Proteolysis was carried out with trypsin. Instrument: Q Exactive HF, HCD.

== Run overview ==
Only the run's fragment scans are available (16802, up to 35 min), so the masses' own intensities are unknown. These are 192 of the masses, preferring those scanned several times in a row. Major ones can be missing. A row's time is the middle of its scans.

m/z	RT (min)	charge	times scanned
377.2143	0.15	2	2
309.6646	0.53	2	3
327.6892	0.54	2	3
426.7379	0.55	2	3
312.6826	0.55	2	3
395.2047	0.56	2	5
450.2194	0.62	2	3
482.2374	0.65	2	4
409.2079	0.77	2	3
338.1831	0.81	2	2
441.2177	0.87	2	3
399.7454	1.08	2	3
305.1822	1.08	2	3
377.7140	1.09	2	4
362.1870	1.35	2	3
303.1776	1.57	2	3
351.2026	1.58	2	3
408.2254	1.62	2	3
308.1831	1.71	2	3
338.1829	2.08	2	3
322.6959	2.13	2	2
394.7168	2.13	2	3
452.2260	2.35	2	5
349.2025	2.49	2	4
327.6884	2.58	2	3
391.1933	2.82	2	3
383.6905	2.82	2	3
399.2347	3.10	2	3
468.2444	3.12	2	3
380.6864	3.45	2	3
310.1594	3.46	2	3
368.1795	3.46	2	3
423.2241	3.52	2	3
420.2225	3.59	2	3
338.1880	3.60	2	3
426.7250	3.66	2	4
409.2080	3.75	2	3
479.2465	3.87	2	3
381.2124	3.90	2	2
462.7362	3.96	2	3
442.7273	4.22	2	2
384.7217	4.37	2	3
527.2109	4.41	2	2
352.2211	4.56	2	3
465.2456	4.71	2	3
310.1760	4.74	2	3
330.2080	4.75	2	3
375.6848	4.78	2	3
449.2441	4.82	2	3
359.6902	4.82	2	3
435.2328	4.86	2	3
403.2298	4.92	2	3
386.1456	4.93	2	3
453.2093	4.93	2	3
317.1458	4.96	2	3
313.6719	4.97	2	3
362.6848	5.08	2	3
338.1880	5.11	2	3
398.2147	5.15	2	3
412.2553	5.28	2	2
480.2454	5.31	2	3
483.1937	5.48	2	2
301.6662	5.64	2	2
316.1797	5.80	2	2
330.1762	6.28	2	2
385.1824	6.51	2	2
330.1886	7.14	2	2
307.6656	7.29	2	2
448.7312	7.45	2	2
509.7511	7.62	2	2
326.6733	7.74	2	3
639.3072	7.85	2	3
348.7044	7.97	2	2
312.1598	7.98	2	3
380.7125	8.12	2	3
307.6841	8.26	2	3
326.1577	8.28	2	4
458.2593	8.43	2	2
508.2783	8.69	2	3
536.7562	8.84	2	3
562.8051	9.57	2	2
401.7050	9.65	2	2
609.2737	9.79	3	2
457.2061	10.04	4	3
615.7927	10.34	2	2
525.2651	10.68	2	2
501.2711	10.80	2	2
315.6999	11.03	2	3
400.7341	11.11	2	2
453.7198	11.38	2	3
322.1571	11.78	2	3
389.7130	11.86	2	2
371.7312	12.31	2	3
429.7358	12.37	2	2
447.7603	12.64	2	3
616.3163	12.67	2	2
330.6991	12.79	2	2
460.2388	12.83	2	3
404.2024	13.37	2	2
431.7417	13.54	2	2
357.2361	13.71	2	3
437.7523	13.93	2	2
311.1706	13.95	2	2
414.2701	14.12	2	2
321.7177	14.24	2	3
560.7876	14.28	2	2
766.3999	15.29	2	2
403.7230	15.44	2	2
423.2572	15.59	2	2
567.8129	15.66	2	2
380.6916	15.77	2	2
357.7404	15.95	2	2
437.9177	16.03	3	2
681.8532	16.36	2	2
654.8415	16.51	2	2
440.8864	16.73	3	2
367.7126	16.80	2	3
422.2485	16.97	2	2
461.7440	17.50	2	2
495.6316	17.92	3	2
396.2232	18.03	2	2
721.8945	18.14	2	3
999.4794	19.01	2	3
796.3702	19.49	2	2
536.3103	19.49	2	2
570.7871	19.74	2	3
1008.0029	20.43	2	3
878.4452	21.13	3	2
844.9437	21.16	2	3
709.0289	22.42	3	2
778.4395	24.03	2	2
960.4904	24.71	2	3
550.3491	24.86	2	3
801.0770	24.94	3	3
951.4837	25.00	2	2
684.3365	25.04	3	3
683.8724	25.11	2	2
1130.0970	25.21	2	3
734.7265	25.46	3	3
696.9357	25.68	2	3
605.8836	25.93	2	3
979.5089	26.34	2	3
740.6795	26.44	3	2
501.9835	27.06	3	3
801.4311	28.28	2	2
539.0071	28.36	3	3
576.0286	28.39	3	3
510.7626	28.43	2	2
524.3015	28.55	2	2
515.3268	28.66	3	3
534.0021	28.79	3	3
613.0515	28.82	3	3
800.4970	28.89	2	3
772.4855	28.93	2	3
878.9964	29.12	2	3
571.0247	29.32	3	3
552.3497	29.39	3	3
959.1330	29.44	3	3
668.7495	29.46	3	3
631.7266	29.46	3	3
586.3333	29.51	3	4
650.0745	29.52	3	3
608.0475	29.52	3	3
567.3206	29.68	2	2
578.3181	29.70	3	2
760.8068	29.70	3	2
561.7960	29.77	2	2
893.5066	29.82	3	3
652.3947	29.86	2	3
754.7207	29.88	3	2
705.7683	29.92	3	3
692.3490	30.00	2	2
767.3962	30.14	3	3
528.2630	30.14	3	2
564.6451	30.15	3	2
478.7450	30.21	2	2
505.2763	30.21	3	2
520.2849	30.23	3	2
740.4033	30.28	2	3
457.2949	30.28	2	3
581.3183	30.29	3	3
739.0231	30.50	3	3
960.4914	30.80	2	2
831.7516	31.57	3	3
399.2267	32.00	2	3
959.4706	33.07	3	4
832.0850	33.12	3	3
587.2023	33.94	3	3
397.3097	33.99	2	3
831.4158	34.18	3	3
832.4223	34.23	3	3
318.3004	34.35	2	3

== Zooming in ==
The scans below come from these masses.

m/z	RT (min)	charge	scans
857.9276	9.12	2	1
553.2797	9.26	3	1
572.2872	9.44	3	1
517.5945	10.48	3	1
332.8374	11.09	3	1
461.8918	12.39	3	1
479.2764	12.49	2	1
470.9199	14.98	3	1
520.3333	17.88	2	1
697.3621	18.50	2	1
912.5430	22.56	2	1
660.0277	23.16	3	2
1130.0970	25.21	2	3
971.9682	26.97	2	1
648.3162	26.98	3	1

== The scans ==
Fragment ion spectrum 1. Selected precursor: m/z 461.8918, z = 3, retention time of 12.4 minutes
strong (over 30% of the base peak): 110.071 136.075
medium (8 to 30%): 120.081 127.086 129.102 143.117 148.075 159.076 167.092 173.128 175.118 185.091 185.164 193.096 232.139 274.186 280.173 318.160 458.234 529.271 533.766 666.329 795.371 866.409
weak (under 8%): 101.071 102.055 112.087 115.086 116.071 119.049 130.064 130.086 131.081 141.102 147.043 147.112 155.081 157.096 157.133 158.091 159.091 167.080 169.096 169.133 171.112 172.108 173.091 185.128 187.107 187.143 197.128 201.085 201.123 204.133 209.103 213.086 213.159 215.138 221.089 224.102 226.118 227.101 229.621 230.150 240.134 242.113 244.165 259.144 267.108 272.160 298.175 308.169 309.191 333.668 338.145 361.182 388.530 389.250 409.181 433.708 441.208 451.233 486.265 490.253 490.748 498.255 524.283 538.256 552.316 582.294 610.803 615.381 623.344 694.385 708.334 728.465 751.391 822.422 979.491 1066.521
Sequence: YGPSLAEHAPEGR (prob. 0.99)
Fragment ions: y(1) 175.118; y(2) 232.139; y(3) 361.182; y(4) 458.234; y(4)^2 229.621; y(5) 529.271; y(6) 666.329; y(6)^2 333.668; y(7) 795.371; y(8) 866.409; y(8)^2 433.708; y(9) 979.491; y(9)^2 490.253; y(10) 1066.521; y(10)^2 533.766; y(11)^2 582.294; y(11)^3 388.530; y(12)^2 610.803; b(2) 221.089; y(1)-NH3 158.091; y(4)-NH3 441.208; a(2) 193.096; int(GP-CO) 127.086; int(AP-CO) 141.102; int(GP) 155.081; int(PS-CO) 157.096; int(LA-CO) 157.133; int(PS-H2O) 167.080; int(AP) 169.096; int(AE-CO) 173.091; int(SL-CO) 173.128; int(PS) 185.091; int(LA) 185.128; int(AE) 201.085; int(SL) 201.123; int(HA) 209.103; int(GPS-H2O) 224.102; int(PE) 227.101; int(GPS) 242.113; int(EH) 267.108; int(SLA) 272.160; int(PSL) 298.175; int(AEH) 338.145; int(AEHA) 409.181; int(PSLAE) 498.255; imm E 102.055; imm H 110.071; imm R-NH3 112.087; imm Y 136.075

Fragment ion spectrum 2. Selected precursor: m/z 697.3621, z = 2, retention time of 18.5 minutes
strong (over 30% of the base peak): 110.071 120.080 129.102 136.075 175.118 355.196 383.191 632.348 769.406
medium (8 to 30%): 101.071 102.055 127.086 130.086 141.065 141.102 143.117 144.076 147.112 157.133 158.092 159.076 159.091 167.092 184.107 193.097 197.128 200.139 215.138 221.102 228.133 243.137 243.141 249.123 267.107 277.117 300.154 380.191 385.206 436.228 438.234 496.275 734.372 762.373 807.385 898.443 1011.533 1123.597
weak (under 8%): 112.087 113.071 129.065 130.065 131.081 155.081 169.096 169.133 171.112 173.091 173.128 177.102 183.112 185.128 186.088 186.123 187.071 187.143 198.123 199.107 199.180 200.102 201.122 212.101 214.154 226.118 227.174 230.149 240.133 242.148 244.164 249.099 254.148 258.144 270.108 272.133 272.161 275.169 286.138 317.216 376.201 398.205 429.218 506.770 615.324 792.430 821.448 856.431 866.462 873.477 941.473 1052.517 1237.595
Sequence: (pyro)-QSAILEHPVFNR (prob. 0.99)
Fragment ions: y(1) 175.118; y(3) 436.228; y(5) 632.348; y(6) 769.406; y(6)^2 385.206; y(7) 898.443; y(8) 1011.533; b(3) 270.108; b(4) 383.191; b(5) 496.275; b(7) 762.373; y(1)-NH3 158.092; y(2)-NH3 272.133; y(5)-NH3 615.324; b(9)-NH3 941.473; a(4) 355.196; int(SAI-H2O) 254.148; int(SAI) 272.161; int(LEH) 380.191; imm Q 101.071; imm E 102.055; imm H 110.071; imm R-NH3 112.087; imm F 120.080

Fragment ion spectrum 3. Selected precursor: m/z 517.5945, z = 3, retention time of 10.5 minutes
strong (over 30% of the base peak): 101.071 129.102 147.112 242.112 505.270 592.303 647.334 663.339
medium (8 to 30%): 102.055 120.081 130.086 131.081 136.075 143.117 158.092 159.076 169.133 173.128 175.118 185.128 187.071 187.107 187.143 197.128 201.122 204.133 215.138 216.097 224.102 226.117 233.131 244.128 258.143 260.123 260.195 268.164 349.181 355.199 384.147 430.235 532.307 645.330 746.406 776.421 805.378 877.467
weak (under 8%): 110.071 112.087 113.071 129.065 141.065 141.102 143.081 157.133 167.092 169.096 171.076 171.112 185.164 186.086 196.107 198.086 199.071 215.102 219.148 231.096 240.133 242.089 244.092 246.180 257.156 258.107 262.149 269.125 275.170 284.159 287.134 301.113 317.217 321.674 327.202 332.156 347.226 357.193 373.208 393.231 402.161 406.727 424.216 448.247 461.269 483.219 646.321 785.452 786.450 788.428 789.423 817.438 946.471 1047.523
Sequence: M(ox)IDKTEAVDANTVK (prob. 0.99)
Fragment ions: y(1) 147.112; y(2) 246.180; y(3) 347.226; y(4) 461.269; y(5) 532.307; y(6) 647.334; y(7) 746.406; y(8) 817.438; y(9) 946.471; y(10) 1047.523; b(7) 805.378; y(1)-H2O 129.102; y(1)-NH3 130.086; y(5)-NH3^2 258.143; b(2)-CH4SO 197.128; a(2) 233.131; imm E 102.055

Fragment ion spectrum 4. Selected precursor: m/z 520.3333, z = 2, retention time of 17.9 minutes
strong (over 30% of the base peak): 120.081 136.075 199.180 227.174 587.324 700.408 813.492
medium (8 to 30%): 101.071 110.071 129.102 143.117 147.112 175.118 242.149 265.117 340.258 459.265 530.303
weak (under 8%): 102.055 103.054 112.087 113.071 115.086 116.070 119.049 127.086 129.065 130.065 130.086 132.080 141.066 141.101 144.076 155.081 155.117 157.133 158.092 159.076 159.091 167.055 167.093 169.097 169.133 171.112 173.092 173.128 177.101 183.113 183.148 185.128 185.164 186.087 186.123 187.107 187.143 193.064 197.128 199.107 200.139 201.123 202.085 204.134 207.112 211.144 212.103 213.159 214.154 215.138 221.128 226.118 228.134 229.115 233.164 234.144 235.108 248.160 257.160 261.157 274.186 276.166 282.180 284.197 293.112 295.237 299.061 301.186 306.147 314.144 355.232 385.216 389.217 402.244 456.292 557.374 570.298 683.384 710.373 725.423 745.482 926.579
Sequence: ILILGAGGAVR (prob. 0.99)
Fragment ions: y(1) 175.118; y(2) 274.186; y(4) 402.244; y(5) 459.265; y(6) 530.303; y(7) 587.324; y(8) 700.408; y(9) 813.492; y(10) 926.579; b(2) 227.174; b(3) 340.258; y(1)-NH3 158.092; y(2)-NH3 257.160; y(4)-NH3 385.216; y(7)-NH3 570.298; y(8)-NH3 683.384; a(2) 199.180; int(GA-CO) 101.071; int(GA) 129.065; int(LG-CO) 143.117; int(LG) 171.112; int(GAG) 186.087; int(GAV) 228.134; int(LGA) 242.149; int(ILG) 284.197; int(ILGA) 355.232; imm R-NH3 112.087

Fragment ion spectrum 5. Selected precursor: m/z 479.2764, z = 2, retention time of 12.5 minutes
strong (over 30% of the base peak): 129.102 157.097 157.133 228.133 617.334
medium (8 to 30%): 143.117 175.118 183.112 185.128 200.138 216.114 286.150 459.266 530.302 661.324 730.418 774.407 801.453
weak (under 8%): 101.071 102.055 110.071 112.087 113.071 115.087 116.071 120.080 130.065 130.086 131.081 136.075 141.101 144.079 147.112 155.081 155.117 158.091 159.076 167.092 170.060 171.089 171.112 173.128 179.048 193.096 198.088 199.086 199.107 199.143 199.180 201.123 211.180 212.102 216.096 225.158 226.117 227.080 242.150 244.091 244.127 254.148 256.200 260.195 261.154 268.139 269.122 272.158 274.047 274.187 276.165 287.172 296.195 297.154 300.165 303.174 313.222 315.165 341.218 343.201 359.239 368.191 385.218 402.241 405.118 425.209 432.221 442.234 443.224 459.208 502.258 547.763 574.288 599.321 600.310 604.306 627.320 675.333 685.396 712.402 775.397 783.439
Sequence: GVALSAGVQR (prob. 0.99)
Fragment ions: y(1) 175.118; y(2) 303.174; y(3) 402.241; y(4) 459.266; y(5) 530.302; y(6) 617.334; y(7) 730.418; y(8) 801.453; b(2) 157.097; b(3) 228.133; b(4) 341.218; b(9) 783.439; y(1)-NH3 158.091; y(2)-NH3 286.150; y(3)-NH3 385.218; y(4)-NH3 442.234; y(6)-H2O 599.321; y(6)-NH3 600.310; y(6)-H2O^2 300.165; y(7)-H2O 712.402; a(2) 129.102; a(3) 200.138; a(4) 313.222; int(SA-CO) 131.081; int(VA-CO) 143.117; int(AL-CO) 157.133; int(SA) 159.076; int(VA) 171.112; int(LS-CO) 173.128; int(LS-H2O) 183.112; int(AL) 185.128; int(SAG-H2O) 198.088; int(LS) 201.123; int(SAG) 216.096; int(ALS-H2O) 254.148; int(ALS) 272.158; int(SAGV) 315.165; imm Q 101.071; imm R-NH3 112.087

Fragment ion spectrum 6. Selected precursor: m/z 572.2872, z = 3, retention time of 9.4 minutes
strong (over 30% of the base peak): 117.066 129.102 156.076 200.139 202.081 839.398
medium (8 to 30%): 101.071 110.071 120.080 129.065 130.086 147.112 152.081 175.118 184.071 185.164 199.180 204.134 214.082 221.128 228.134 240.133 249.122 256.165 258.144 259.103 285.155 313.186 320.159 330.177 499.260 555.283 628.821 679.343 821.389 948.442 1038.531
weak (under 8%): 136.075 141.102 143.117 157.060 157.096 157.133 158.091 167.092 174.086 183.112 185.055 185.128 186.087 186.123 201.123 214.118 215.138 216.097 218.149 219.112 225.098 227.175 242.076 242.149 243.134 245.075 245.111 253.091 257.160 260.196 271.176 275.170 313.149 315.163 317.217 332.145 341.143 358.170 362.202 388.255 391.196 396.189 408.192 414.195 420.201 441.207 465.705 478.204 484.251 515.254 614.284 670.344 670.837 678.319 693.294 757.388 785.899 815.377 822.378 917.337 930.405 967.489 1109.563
Sequence: (cam)-SGGVTFAAKPQDHSQK (prob. 0.85); none of these (prob. 0.15)
Fragment ions: y(1) 147.112; y(2) 275.170; y(3) 362.202; y(4) 499.260; y(5) 614.284; y(7) 839.398; y(7)^2 420.201; y(8) 967.489; y(8)^2 484.251; y(9) 1038.531; y(10) 1109.563; y(10)^2 555.283; y(11)^2 628.821; y(12)^2 679.343; y(14)^2 757.388; y(15)^2 785.899; b(2) 202.081; b(3) 259.103; b(4) 358.170; y(1)-H2O 129.102; y(1)-NH3 130.086; y(2)-H2O 257.160; y(2)-NH3 258.144; y(7)-H2O 821.389; y(7)-NH3 822.378; y(12)-H2O^2 670.344; y(12)-NH3^2 670.837; b(2)-H2O 184.071; b(5)-H2O 441.207; a(1) 117.066; a(2) 174.086; a(4) 330.177; int(GGV) 214.118; int(AAK) 271.176; int(GGVT) 315.163; int(TFA) 320.159; int(PQD) 341.143; int(TFAA) 391.196; int(PQDH) 478.204; int(PQDHSQ) 693.294; imm Q 101.071; imm H 110.071; imm F 120.080

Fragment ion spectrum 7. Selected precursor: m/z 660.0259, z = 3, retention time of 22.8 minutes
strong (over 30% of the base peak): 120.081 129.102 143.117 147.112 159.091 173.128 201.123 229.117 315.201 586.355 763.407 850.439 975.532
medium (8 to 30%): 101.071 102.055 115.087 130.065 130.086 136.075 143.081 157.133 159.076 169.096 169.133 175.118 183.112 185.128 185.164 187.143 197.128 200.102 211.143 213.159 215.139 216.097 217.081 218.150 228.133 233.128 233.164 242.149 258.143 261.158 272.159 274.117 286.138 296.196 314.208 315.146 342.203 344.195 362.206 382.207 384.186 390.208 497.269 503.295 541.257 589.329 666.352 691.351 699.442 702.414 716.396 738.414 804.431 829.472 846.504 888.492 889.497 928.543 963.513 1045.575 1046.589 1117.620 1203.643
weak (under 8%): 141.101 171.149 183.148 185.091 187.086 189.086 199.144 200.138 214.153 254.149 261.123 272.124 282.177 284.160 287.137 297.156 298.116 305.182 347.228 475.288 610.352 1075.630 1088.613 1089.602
Sequence: IFTLPVSEQISPYISQR (prob. 0.99)
Fragment ions: y(1) 175.118; y(3) 390.208; y(4) 503.295; y(5) 666.352; y(6) 763.407; y(6)^2 382.207; y(7) 850.439; y(8) 963.513; b(2) 261.158; b(3) 362.206; b(4) 475.288; b(3)-H2O 344.195; a(2) 233.164; imm Q 101.071; imm E 102.055; imm F 120.081; imm Y 136.075
Probable second peptide in the scan: IDLSWLNQTVK/2 at m/z 658.86, with y(1) 147.112; b(2) 229.117; b(3) 342.203; y(3) 347.228; y(5) 589.329; y(6) 702.414; y(7) 888.492

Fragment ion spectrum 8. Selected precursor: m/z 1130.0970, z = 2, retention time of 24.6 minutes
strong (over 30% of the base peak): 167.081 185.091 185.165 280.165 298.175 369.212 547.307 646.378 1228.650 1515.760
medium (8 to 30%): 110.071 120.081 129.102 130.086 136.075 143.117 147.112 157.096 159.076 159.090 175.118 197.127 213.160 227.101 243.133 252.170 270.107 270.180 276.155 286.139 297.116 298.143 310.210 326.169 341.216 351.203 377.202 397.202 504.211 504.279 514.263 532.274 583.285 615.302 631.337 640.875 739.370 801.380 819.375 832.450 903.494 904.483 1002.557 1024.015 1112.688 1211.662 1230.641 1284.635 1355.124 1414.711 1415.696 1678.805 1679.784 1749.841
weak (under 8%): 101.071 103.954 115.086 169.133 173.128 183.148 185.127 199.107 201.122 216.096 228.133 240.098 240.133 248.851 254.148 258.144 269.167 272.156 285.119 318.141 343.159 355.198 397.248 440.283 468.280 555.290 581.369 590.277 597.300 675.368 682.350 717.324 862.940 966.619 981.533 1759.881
Sequence: VIPSIAYTE(cam)PEVAWVGLTEK (prob. 0.90)
Fragment ions: y(1) 147.112; y(2) 276.155; y(3) 377.202; y(5) 547.307; y(6) 646.378; y(7) 832.450; y(8) 903.494; y(9) 1002.557; y(11) 1228.650; y(12) 1414.711; y(13) 1515.760; y(14) 1678.805; y(15) 1749.841; y(18)^2 1024.015; b(2) 213.160; b(3) 310.210; b(4) 397.248; b(6) 581.369; y(1)-H2O 129.102; y(1)-NH3 130.086; y(2)-H2O 258.144; a(2) 185.165; int(VGL) 270.180; int(IPS-H2O) 280.165; int(IPS) 298.175; int(PEV) 326.169; int(PSIA) 369.212; int(PSIAY) 532.274; int(PEVAW) 583.285; int(PEVAWV) 682.350; imm Y 136.075; imm W 159.090

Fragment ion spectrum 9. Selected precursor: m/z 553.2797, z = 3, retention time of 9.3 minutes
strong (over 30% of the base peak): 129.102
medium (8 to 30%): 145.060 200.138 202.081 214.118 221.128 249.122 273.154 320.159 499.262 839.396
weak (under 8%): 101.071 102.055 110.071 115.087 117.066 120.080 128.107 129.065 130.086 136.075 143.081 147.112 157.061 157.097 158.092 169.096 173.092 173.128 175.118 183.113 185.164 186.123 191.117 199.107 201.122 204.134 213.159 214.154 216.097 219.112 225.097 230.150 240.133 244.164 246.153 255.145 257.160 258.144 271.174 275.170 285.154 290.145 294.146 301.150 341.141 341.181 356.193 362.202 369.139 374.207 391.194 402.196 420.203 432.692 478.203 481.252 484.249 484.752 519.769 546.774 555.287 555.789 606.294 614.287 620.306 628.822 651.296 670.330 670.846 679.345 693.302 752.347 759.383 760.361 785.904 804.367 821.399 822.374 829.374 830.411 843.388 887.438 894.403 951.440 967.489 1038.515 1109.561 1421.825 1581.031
Relative to scan 6, this peptide measures about 57.02 Da lighter. Shared peaks include that scan's y(7)^2, y(8), y(8)^2, y(10), y(10)^2, y(11)^2, y(12)^2 and y(15)^2. Moved by the same mass: that scan's b(2) to 145.060, b(3) to 202.081, b(4) to 301.150.
Sequence: SGGVTFAAKPQDHSQK (prob. 0.99)
Fragment ions: y(1) 147.112; y(2) 275.170; y(3) 362.202; y(4) 499.262; y(5) 614.287; y(7) 839.396; y(7)^2 420.203; y(8) 967.489; y(8)^2 484.249; y(9)^2 519.769; y(10) 1109.561; y(10)^2 555.287; y(11)^2 628.822; y(12)^2 679.345; y(15)^2 785.904; b(2) 145.060; b(3) 202.081; b(4) 301.150; b(5) 402.196; b(7) 620.306; y(1)-H2O 129.102; y(1)-NH3 130.086; y(2)-H2O 257.160; y(2)-NH3 258.144; y(3)-NH3^2 173.092; y(4)-H2O 481.252; y(7)-NH3 822.374; y(10)-NH3^2 546.774; a(2) 117.066; a(4) 273.154; int(GGV) 214.118; int(AAK) 271.174; int(TFA) 320.159; int(PQD) 341.141; int(TFAA) 391.194; int(PQDH) 478.203; imm Q 101.071; imm H 110.071; imm F 120.080; y(10)^2 13C 555.789

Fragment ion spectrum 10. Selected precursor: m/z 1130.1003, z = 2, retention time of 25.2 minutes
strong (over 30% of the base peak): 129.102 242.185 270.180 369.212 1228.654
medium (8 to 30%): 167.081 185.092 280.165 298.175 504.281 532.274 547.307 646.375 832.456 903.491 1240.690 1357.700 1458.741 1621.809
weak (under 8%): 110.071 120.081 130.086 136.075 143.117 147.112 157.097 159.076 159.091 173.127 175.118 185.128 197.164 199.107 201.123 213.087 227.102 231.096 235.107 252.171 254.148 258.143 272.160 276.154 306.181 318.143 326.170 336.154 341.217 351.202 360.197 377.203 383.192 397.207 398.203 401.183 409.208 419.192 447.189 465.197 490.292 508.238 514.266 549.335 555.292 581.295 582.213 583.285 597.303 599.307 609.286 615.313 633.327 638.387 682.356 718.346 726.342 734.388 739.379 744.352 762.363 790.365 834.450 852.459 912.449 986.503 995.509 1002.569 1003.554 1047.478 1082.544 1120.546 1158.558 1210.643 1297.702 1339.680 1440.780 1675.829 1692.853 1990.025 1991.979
Same precursor as scan 8. A modification may sit on another residue here, which would move the fragments between the two sites. Recurring here: that scan's y(2), y(3), y(5), y(6), y(7), y(8), y(9) and y(11).
Sequence: (cam)-VIPSIAYTEPEVAWVGLTEK (prob. 0.90)
Fragment ions: y(1) 147.112; y(2) 276.154; y(3) 377.203; y(5) 547.307; y(6) 646.375; y(7) 832.456; y(8) 903.491; y(9) 1002.569; y(11) 1228.654; y(12) 1357.700; y(13) 1458.741; y(14) 1621.809; y(15) 1692.853; y(18) 1990.025; y(18)^2 995.509; b(1) 157.097; b(2) 270.180; b(6) 638.387; y(1)-NH3 130.086; y(2)-H2O 258.143; y(11)-H2O 1210.643; y(12)-H2O 1339.680; y(15)-NH3 1675.829; y(18)-H2O^2 986.503; b(2)-H2O 252.171; b(5)-H2O 549.335; a(1) 129.102; a(2) 242.185; int(PS-H2O) 167.081; int(SI-CO) 173.127; int(PS) 185.092; int(IA) 185.128; int(EP-CO) 199.107; int(SI) 201.123; int(TE-H2O) 213.087; int(EP) 227.102; int(TE) 231.096; int(AY) 235.107; int(SIA-H2O) 254.148; int(SIA) 272.160; int(IPS-H2O) 280.165; int(IPS) 298.175; int(AYT-H2O) 318.143; int(PEV) 326.170; int(AYT) 336.154; int(PSIA) 369.212; int(PEVA) 397.207; int(AYTE) 465.197; int(PSIAY) 532.274; int(PEVAW) 583.285; int(PSIAYT) 633.327; int(PEVAWV) 682.356; imm Y 136.075; imm W 159.091

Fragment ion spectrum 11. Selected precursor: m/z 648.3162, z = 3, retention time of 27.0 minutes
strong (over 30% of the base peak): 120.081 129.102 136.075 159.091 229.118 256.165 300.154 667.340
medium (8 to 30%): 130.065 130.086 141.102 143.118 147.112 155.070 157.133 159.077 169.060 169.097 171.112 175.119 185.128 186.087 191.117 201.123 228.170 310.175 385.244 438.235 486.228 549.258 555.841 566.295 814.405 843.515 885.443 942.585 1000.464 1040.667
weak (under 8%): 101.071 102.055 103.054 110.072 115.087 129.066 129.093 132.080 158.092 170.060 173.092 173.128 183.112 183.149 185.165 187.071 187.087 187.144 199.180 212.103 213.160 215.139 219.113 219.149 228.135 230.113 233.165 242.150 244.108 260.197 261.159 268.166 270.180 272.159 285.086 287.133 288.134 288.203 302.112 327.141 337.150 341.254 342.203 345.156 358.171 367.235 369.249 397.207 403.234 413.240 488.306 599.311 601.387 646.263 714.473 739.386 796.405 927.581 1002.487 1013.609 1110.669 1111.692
Sequence: IDAIWGTWDAFTQGAYK (prob. 0.99)
Fragment ions: y(1) 147.112; y(2) 310.175; y(4) 438.235; y(5) 566.295; y(6) 667.340; y(7) 814.405; y(8) 885.443; y(9) 1000.464; b(2) 229.118; b(3) 300.154; b(4) 413.240; b(5) 599.311; y(1)-H2O 129.102; y(1)-NH3 130.086; y(5)-NH3 549.258; y(7)-H2O 796.405; a(2) 201.123; a(3) 272.159; a(4) 385.244; int(GA) 129.066; int(AI-CO) 157.133; int(GT) 159.077; int(AI) 185.128; int(DA) 187.071; int(AF-CO) 191.117; int(TQ-H2O) 212.103; int(AF) 219.113; int(TQ) 230.113; int(WG) 244.108; int(TQG) 287.133; int(TW) 288.134; int(WD) 302.112; int(WGT) 345.156; int(TQGA) 358.171; imm Q 101.071; imm F 120.081; imm Y 136.075; imm W 159.091
Probable second peptide in the scan: ANPAVEIIDLLK/2 at m/z 648.38, with b(2) 186.087; y(2) 260.197; y(4) 488.306; y(5) 601.387; y(6) 714.473; y(7) 843.515; y(8) 942.585; y(10) 1110.669

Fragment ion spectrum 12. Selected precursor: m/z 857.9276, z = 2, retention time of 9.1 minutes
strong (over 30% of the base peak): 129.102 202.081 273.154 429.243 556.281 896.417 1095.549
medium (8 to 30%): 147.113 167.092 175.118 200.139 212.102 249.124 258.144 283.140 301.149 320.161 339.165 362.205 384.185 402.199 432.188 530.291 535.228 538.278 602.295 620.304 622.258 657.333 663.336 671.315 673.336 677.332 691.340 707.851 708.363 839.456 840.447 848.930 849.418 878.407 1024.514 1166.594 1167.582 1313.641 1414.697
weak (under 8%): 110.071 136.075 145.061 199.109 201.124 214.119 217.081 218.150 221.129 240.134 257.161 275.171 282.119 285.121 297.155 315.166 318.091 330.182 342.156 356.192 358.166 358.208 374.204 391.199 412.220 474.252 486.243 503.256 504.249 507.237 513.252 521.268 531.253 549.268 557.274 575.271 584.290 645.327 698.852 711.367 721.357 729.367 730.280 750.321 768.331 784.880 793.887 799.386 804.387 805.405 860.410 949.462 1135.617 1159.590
Same neutral mass as scan 6, at another charge and at about the same time. A modification may sit on another residue here, which would move the fragments between the two sites. Recurring here: that scan's y(1), y(2) and y(3).
Sequence: SGGVTFAAKPQDH(cam)SQK (prob. 0.90)
Fragment ions: y(1) 147.113; y(2) 275.171; y(3) 362.205; y(4) 556.281; y(5) 671.315; y(7) 896.417; y(8) 1024.514; y(9) 1095.549; y(10) 1166.594; y(11) 1313.641; y(11)^2 657.333; y(12) 1414.697; y(12)^2 707.851; b(2) 145.061; b(3) 202.081; b(4) 301.149; b(5) 402.199; b(6) 549.268; b(7) 620.304; b(8) 691.340; b(12) 1159.590; b(13)^2 677.332; b(15)^2 784.880; y(1)-H2O 129.102; y(2)-H2O 257.161; y(2)-NH3 258.144; y(4)-H2O 538.278; y(7)-H2O 878.407; y(8)-NH3^2 504.249; y(12)-H2O^2 698.852; y(15)-H2O^2 805.405; b(4)-H2O 283.140; b(5)-H2O 384.185; b(6)-H2O 531.253; b(7)-H2O 602.295; b(8)-H2O 673.336; a(4) 273.154; a(5) 374.204; a(6) 521.268; prec-H2O^2 848.930; prec-NH3^2 849.418; int(AK) 200.139; int(VT) 201.124; int(GGV) 214.119; int(TF-CO) 221.129; int(TF) 249.124; int(H(cam)S) 282.119; int(GGVT) 315.166; int(TFA) 320.161; int(TFAA) 391.199; int(PQDH(cam)) 535.228; int(PQDH(cam)S) 622.258; int(PQDH(cam)SQ) 750.321; imm H 110.071

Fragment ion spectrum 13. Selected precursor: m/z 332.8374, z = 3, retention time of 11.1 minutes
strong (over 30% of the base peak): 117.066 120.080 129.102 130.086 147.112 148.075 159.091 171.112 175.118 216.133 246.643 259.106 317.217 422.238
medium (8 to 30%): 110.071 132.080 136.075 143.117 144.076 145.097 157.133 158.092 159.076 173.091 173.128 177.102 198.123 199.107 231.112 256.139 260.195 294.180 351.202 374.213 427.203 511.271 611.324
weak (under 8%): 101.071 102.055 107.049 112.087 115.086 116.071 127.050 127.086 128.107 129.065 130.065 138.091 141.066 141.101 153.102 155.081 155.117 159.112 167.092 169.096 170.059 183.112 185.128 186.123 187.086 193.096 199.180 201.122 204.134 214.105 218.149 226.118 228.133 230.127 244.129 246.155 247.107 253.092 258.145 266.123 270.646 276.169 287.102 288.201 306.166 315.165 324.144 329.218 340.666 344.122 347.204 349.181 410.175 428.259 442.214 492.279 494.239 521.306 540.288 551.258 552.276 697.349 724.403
Sequence: IDAWHQAR (prob. 0.99)
Fragment ions: y(1) 175.118; y(2) 246.155; y(3) 374.213; y(4) 511.271; y(4)^2 256.139; y(5) 697.349; y(5)^2 349.181; y(7)^2 442.214; y(1)-NH3 158.092; y(5)-NH3^2 340.666; a(2) 201.122; imm Q 101.071; imm H 110.071; imm R-NH3 112.087; imm W 159.091

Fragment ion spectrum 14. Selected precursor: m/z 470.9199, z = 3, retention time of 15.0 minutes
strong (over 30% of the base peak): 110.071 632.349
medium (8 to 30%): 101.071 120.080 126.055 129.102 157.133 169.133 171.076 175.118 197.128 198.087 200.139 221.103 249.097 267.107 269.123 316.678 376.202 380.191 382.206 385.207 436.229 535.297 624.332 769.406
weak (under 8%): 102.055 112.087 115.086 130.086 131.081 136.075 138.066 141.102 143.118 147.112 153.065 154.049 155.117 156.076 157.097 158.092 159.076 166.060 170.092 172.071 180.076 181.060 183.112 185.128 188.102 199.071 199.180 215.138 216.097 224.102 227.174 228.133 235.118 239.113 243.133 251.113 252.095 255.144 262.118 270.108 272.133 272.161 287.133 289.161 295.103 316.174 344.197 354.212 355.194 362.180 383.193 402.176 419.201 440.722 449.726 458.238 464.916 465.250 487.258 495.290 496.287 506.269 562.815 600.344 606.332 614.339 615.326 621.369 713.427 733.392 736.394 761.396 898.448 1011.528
Against scan 2, this peptide measures about 17.03 Da heavier. Recurring here: that scan's y(1), y(3), y(5), y(6), y(6)^2, y(7) and y(8). Moved by the same mass: scan 2's b(3) to 287.133.
Sequence: QSAILEHPVFNR (prob. 0.99)
Fragment ions: y(1) 175.118; y(2) 289.161; y(3) 436.229; y(4) 535.297; y(5) 632.349; y(5)^2 316.678; y(6) 769.406; y(6)^2 385.207; y(7) 898.448; y(7)^2 449.726; y(8) 1011.528; y(8)^2 506.269; y(9)^2 562.815; b(2) 216.097; b(3) 287.133; y(1)-NH3 158.092; y(2)-NH3 272.133; y(3)-NH3 419.201; y(5)-NH3 615.326; y(7)-H2O^2 440.722; b(2)-H2O 198.087; b(2)-NH3 199.071; b(3)-H2O 269.123; b(3)-NH3 270.108; b(4)-H2O 382.206; b(4)-NH3 383.193; b(5)-H2O 495.290; b(6)-H2O 624.332; b(7)-H2O 761.396; a(1) 101.071; a(2) 188.102; prec-H2O^3 464.916; int(SA-CO) 131.081; int(AI-CO) 157.133; int(SA) 159.076; int(PV-CO) 169.133; int(AI) 185.128; int(PV) 197.128; int(IL-CO) 199.180; int(LE-CO) 215.138; int(IL) 227.174; int(HP) 235.118; int(EH-CO) 239.113; int(LE) 243.133; int(EH-H2O) 249.097; int(FN) 262.118; int(EH) 267.107; int(SAI) 272.161; int(PVF) 344.197; int(LEH-H2O) 362.180; int(LEH) 380.191; int(PVFN) 458.238; imm E 102.055; imm H 110.071; imm R-NH3 112.087; imm F 120.080; prec-H2O^3 13C 465.250

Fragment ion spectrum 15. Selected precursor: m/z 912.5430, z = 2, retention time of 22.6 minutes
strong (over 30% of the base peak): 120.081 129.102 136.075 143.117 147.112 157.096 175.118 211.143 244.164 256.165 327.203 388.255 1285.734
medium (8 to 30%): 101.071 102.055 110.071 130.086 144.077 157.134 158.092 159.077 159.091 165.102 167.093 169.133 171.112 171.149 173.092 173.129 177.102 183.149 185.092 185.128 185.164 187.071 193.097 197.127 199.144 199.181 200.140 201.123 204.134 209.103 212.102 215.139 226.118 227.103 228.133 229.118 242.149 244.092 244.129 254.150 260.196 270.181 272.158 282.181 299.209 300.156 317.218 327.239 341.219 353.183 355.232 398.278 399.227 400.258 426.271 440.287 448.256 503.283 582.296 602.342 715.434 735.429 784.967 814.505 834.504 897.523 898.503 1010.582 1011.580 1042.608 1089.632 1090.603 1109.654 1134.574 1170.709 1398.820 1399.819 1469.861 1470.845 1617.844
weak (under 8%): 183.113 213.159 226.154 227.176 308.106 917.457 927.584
Sequence: GVVVAIDKDIVLVDAGLK (prob. 0.99)
Fragment ions: y(1) 147.112; y(2) 260.196; y(3) 317.218; y(4) 388.255; y(5) 503.283; y(6) 602.342; y(7) 715.434; y(8) 814.505; y(9) 927.584; y(10) 1042.608; y(11) 1170.709; y(12) 1285.734; y(13) 1398.820; y(14) 1469.861; y(14)^2 735.429; y(15)^2 784.967; y(16)^2 834.504; b(2) 157.096; b(3) 256.165; b(4) 355.232; b(5) 426.271; b(10) 1010.582; b(11) 1109.654; y(1)-NH3 130.086; y(3)-H2O 299.209; a(2) 129.102; a(4) 327.239; a(5) 398.278; int(AGL) 242.149; int(DAG) 244.092; int(VVA) 270.181; int(AID) 300.156; b(10) 13C 1011.580; y(13) 13C 1399.819

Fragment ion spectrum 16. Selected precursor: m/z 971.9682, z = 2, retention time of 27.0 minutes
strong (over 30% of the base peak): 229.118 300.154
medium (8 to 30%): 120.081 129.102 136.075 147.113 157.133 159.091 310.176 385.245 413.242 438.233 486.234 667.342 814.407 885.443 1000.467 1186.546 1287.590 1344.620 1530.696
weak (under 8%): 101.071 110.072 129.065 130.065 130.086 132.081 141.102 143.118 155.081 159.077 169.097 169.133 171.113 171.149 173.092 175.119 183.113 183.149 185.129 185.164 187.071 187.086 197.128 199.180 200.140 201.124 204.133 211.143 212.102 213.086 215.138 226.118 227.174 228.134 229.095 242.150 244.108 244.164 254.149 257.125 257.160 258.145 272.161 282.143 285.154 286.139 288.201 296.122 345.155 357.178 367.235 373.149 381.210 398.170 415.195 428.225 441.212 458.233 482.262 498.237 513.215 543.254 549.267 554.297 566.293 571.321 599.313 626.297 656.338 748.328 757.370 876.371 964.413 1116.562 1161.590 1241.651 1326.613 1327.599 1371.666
Same neutral mass as scan 11, at another charge and at about the same time. Shared peaks include that scan's y(1), y(2), y(4), y(5), y(6), y(7), y(8) and y(9).
Sequence: IDAIWGTWDAFTQGAYK (prob. 0.99)
Fragment ions: y(1) 147.113; y(2) 310.176; y(3) 381.210; y(4) 438.233; y(5) 566.293; y(6) 667.342; y(7) 814.407; y(8) 885.443; y(9) 1000.467; y(10) 1186.546; y(11) 1287.590; y(12) 1344.620; y(13) 1530.696; b(2) 229.118; b(3) 300.154; b(4) 413.242; b(5) 599.313; b(6) 656.338; y(1)-H2O 129.102; y(1)-NH3 130.086; y(5)-NH3 549.267; y(12)-H2O 1326.613; y(12)-NH3 1327.599; b(3)-H2O 282.143; a(2) 201.124; a(3) 272.161; a(4) 385.245; a(5) 571.321; int(GA) 129.065; int(AI-CO) 157.133; int(GT) 159.077; int(AI) 185.129; int(DA) 187.071; int(WG) 244.108; int(QGA) 257.125; int(WGT) 345.155; int(WDA) 373.149; int(AIWG) 428.225; int(DAIW) 486.234; imm Q 101.071; imm F 120.081; imm Y 136.075; imm W 159.091

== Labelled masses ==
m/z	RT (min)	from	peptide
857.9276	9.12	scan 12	SGGVTFAAKPQDH(cam)SQK
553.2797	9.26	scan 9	SGGVTFAAKPQDHSQK
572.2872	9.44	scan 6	(cam)-SGGVTFAAKPQDHSQK
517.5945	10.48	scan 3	M(ox)IDKTEAVDANTVK
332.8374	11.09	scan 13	IDAWHQAR
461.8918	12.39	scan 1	YGPSLAEHAPEGR
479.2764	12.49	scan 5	GVALSAGVQR
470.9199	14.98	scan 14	QSAILEHPVFNR
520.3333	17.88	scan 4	ILILGAGGAVR
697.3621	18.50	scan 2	(pyro)-QSAILEHPVFNR
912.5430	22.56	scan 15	GVVVAIDKDIVLVDAGLK
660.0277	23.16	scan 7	IFTLPVSEQISPYISQR
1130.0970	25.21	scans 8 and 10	VIPSIAYTE(cam)PEVAWVGLTEK
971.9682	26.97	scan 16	IDAIWGTWDAFTQGAYK
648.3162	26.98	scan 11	IDAIWGTWDAFTQGAYK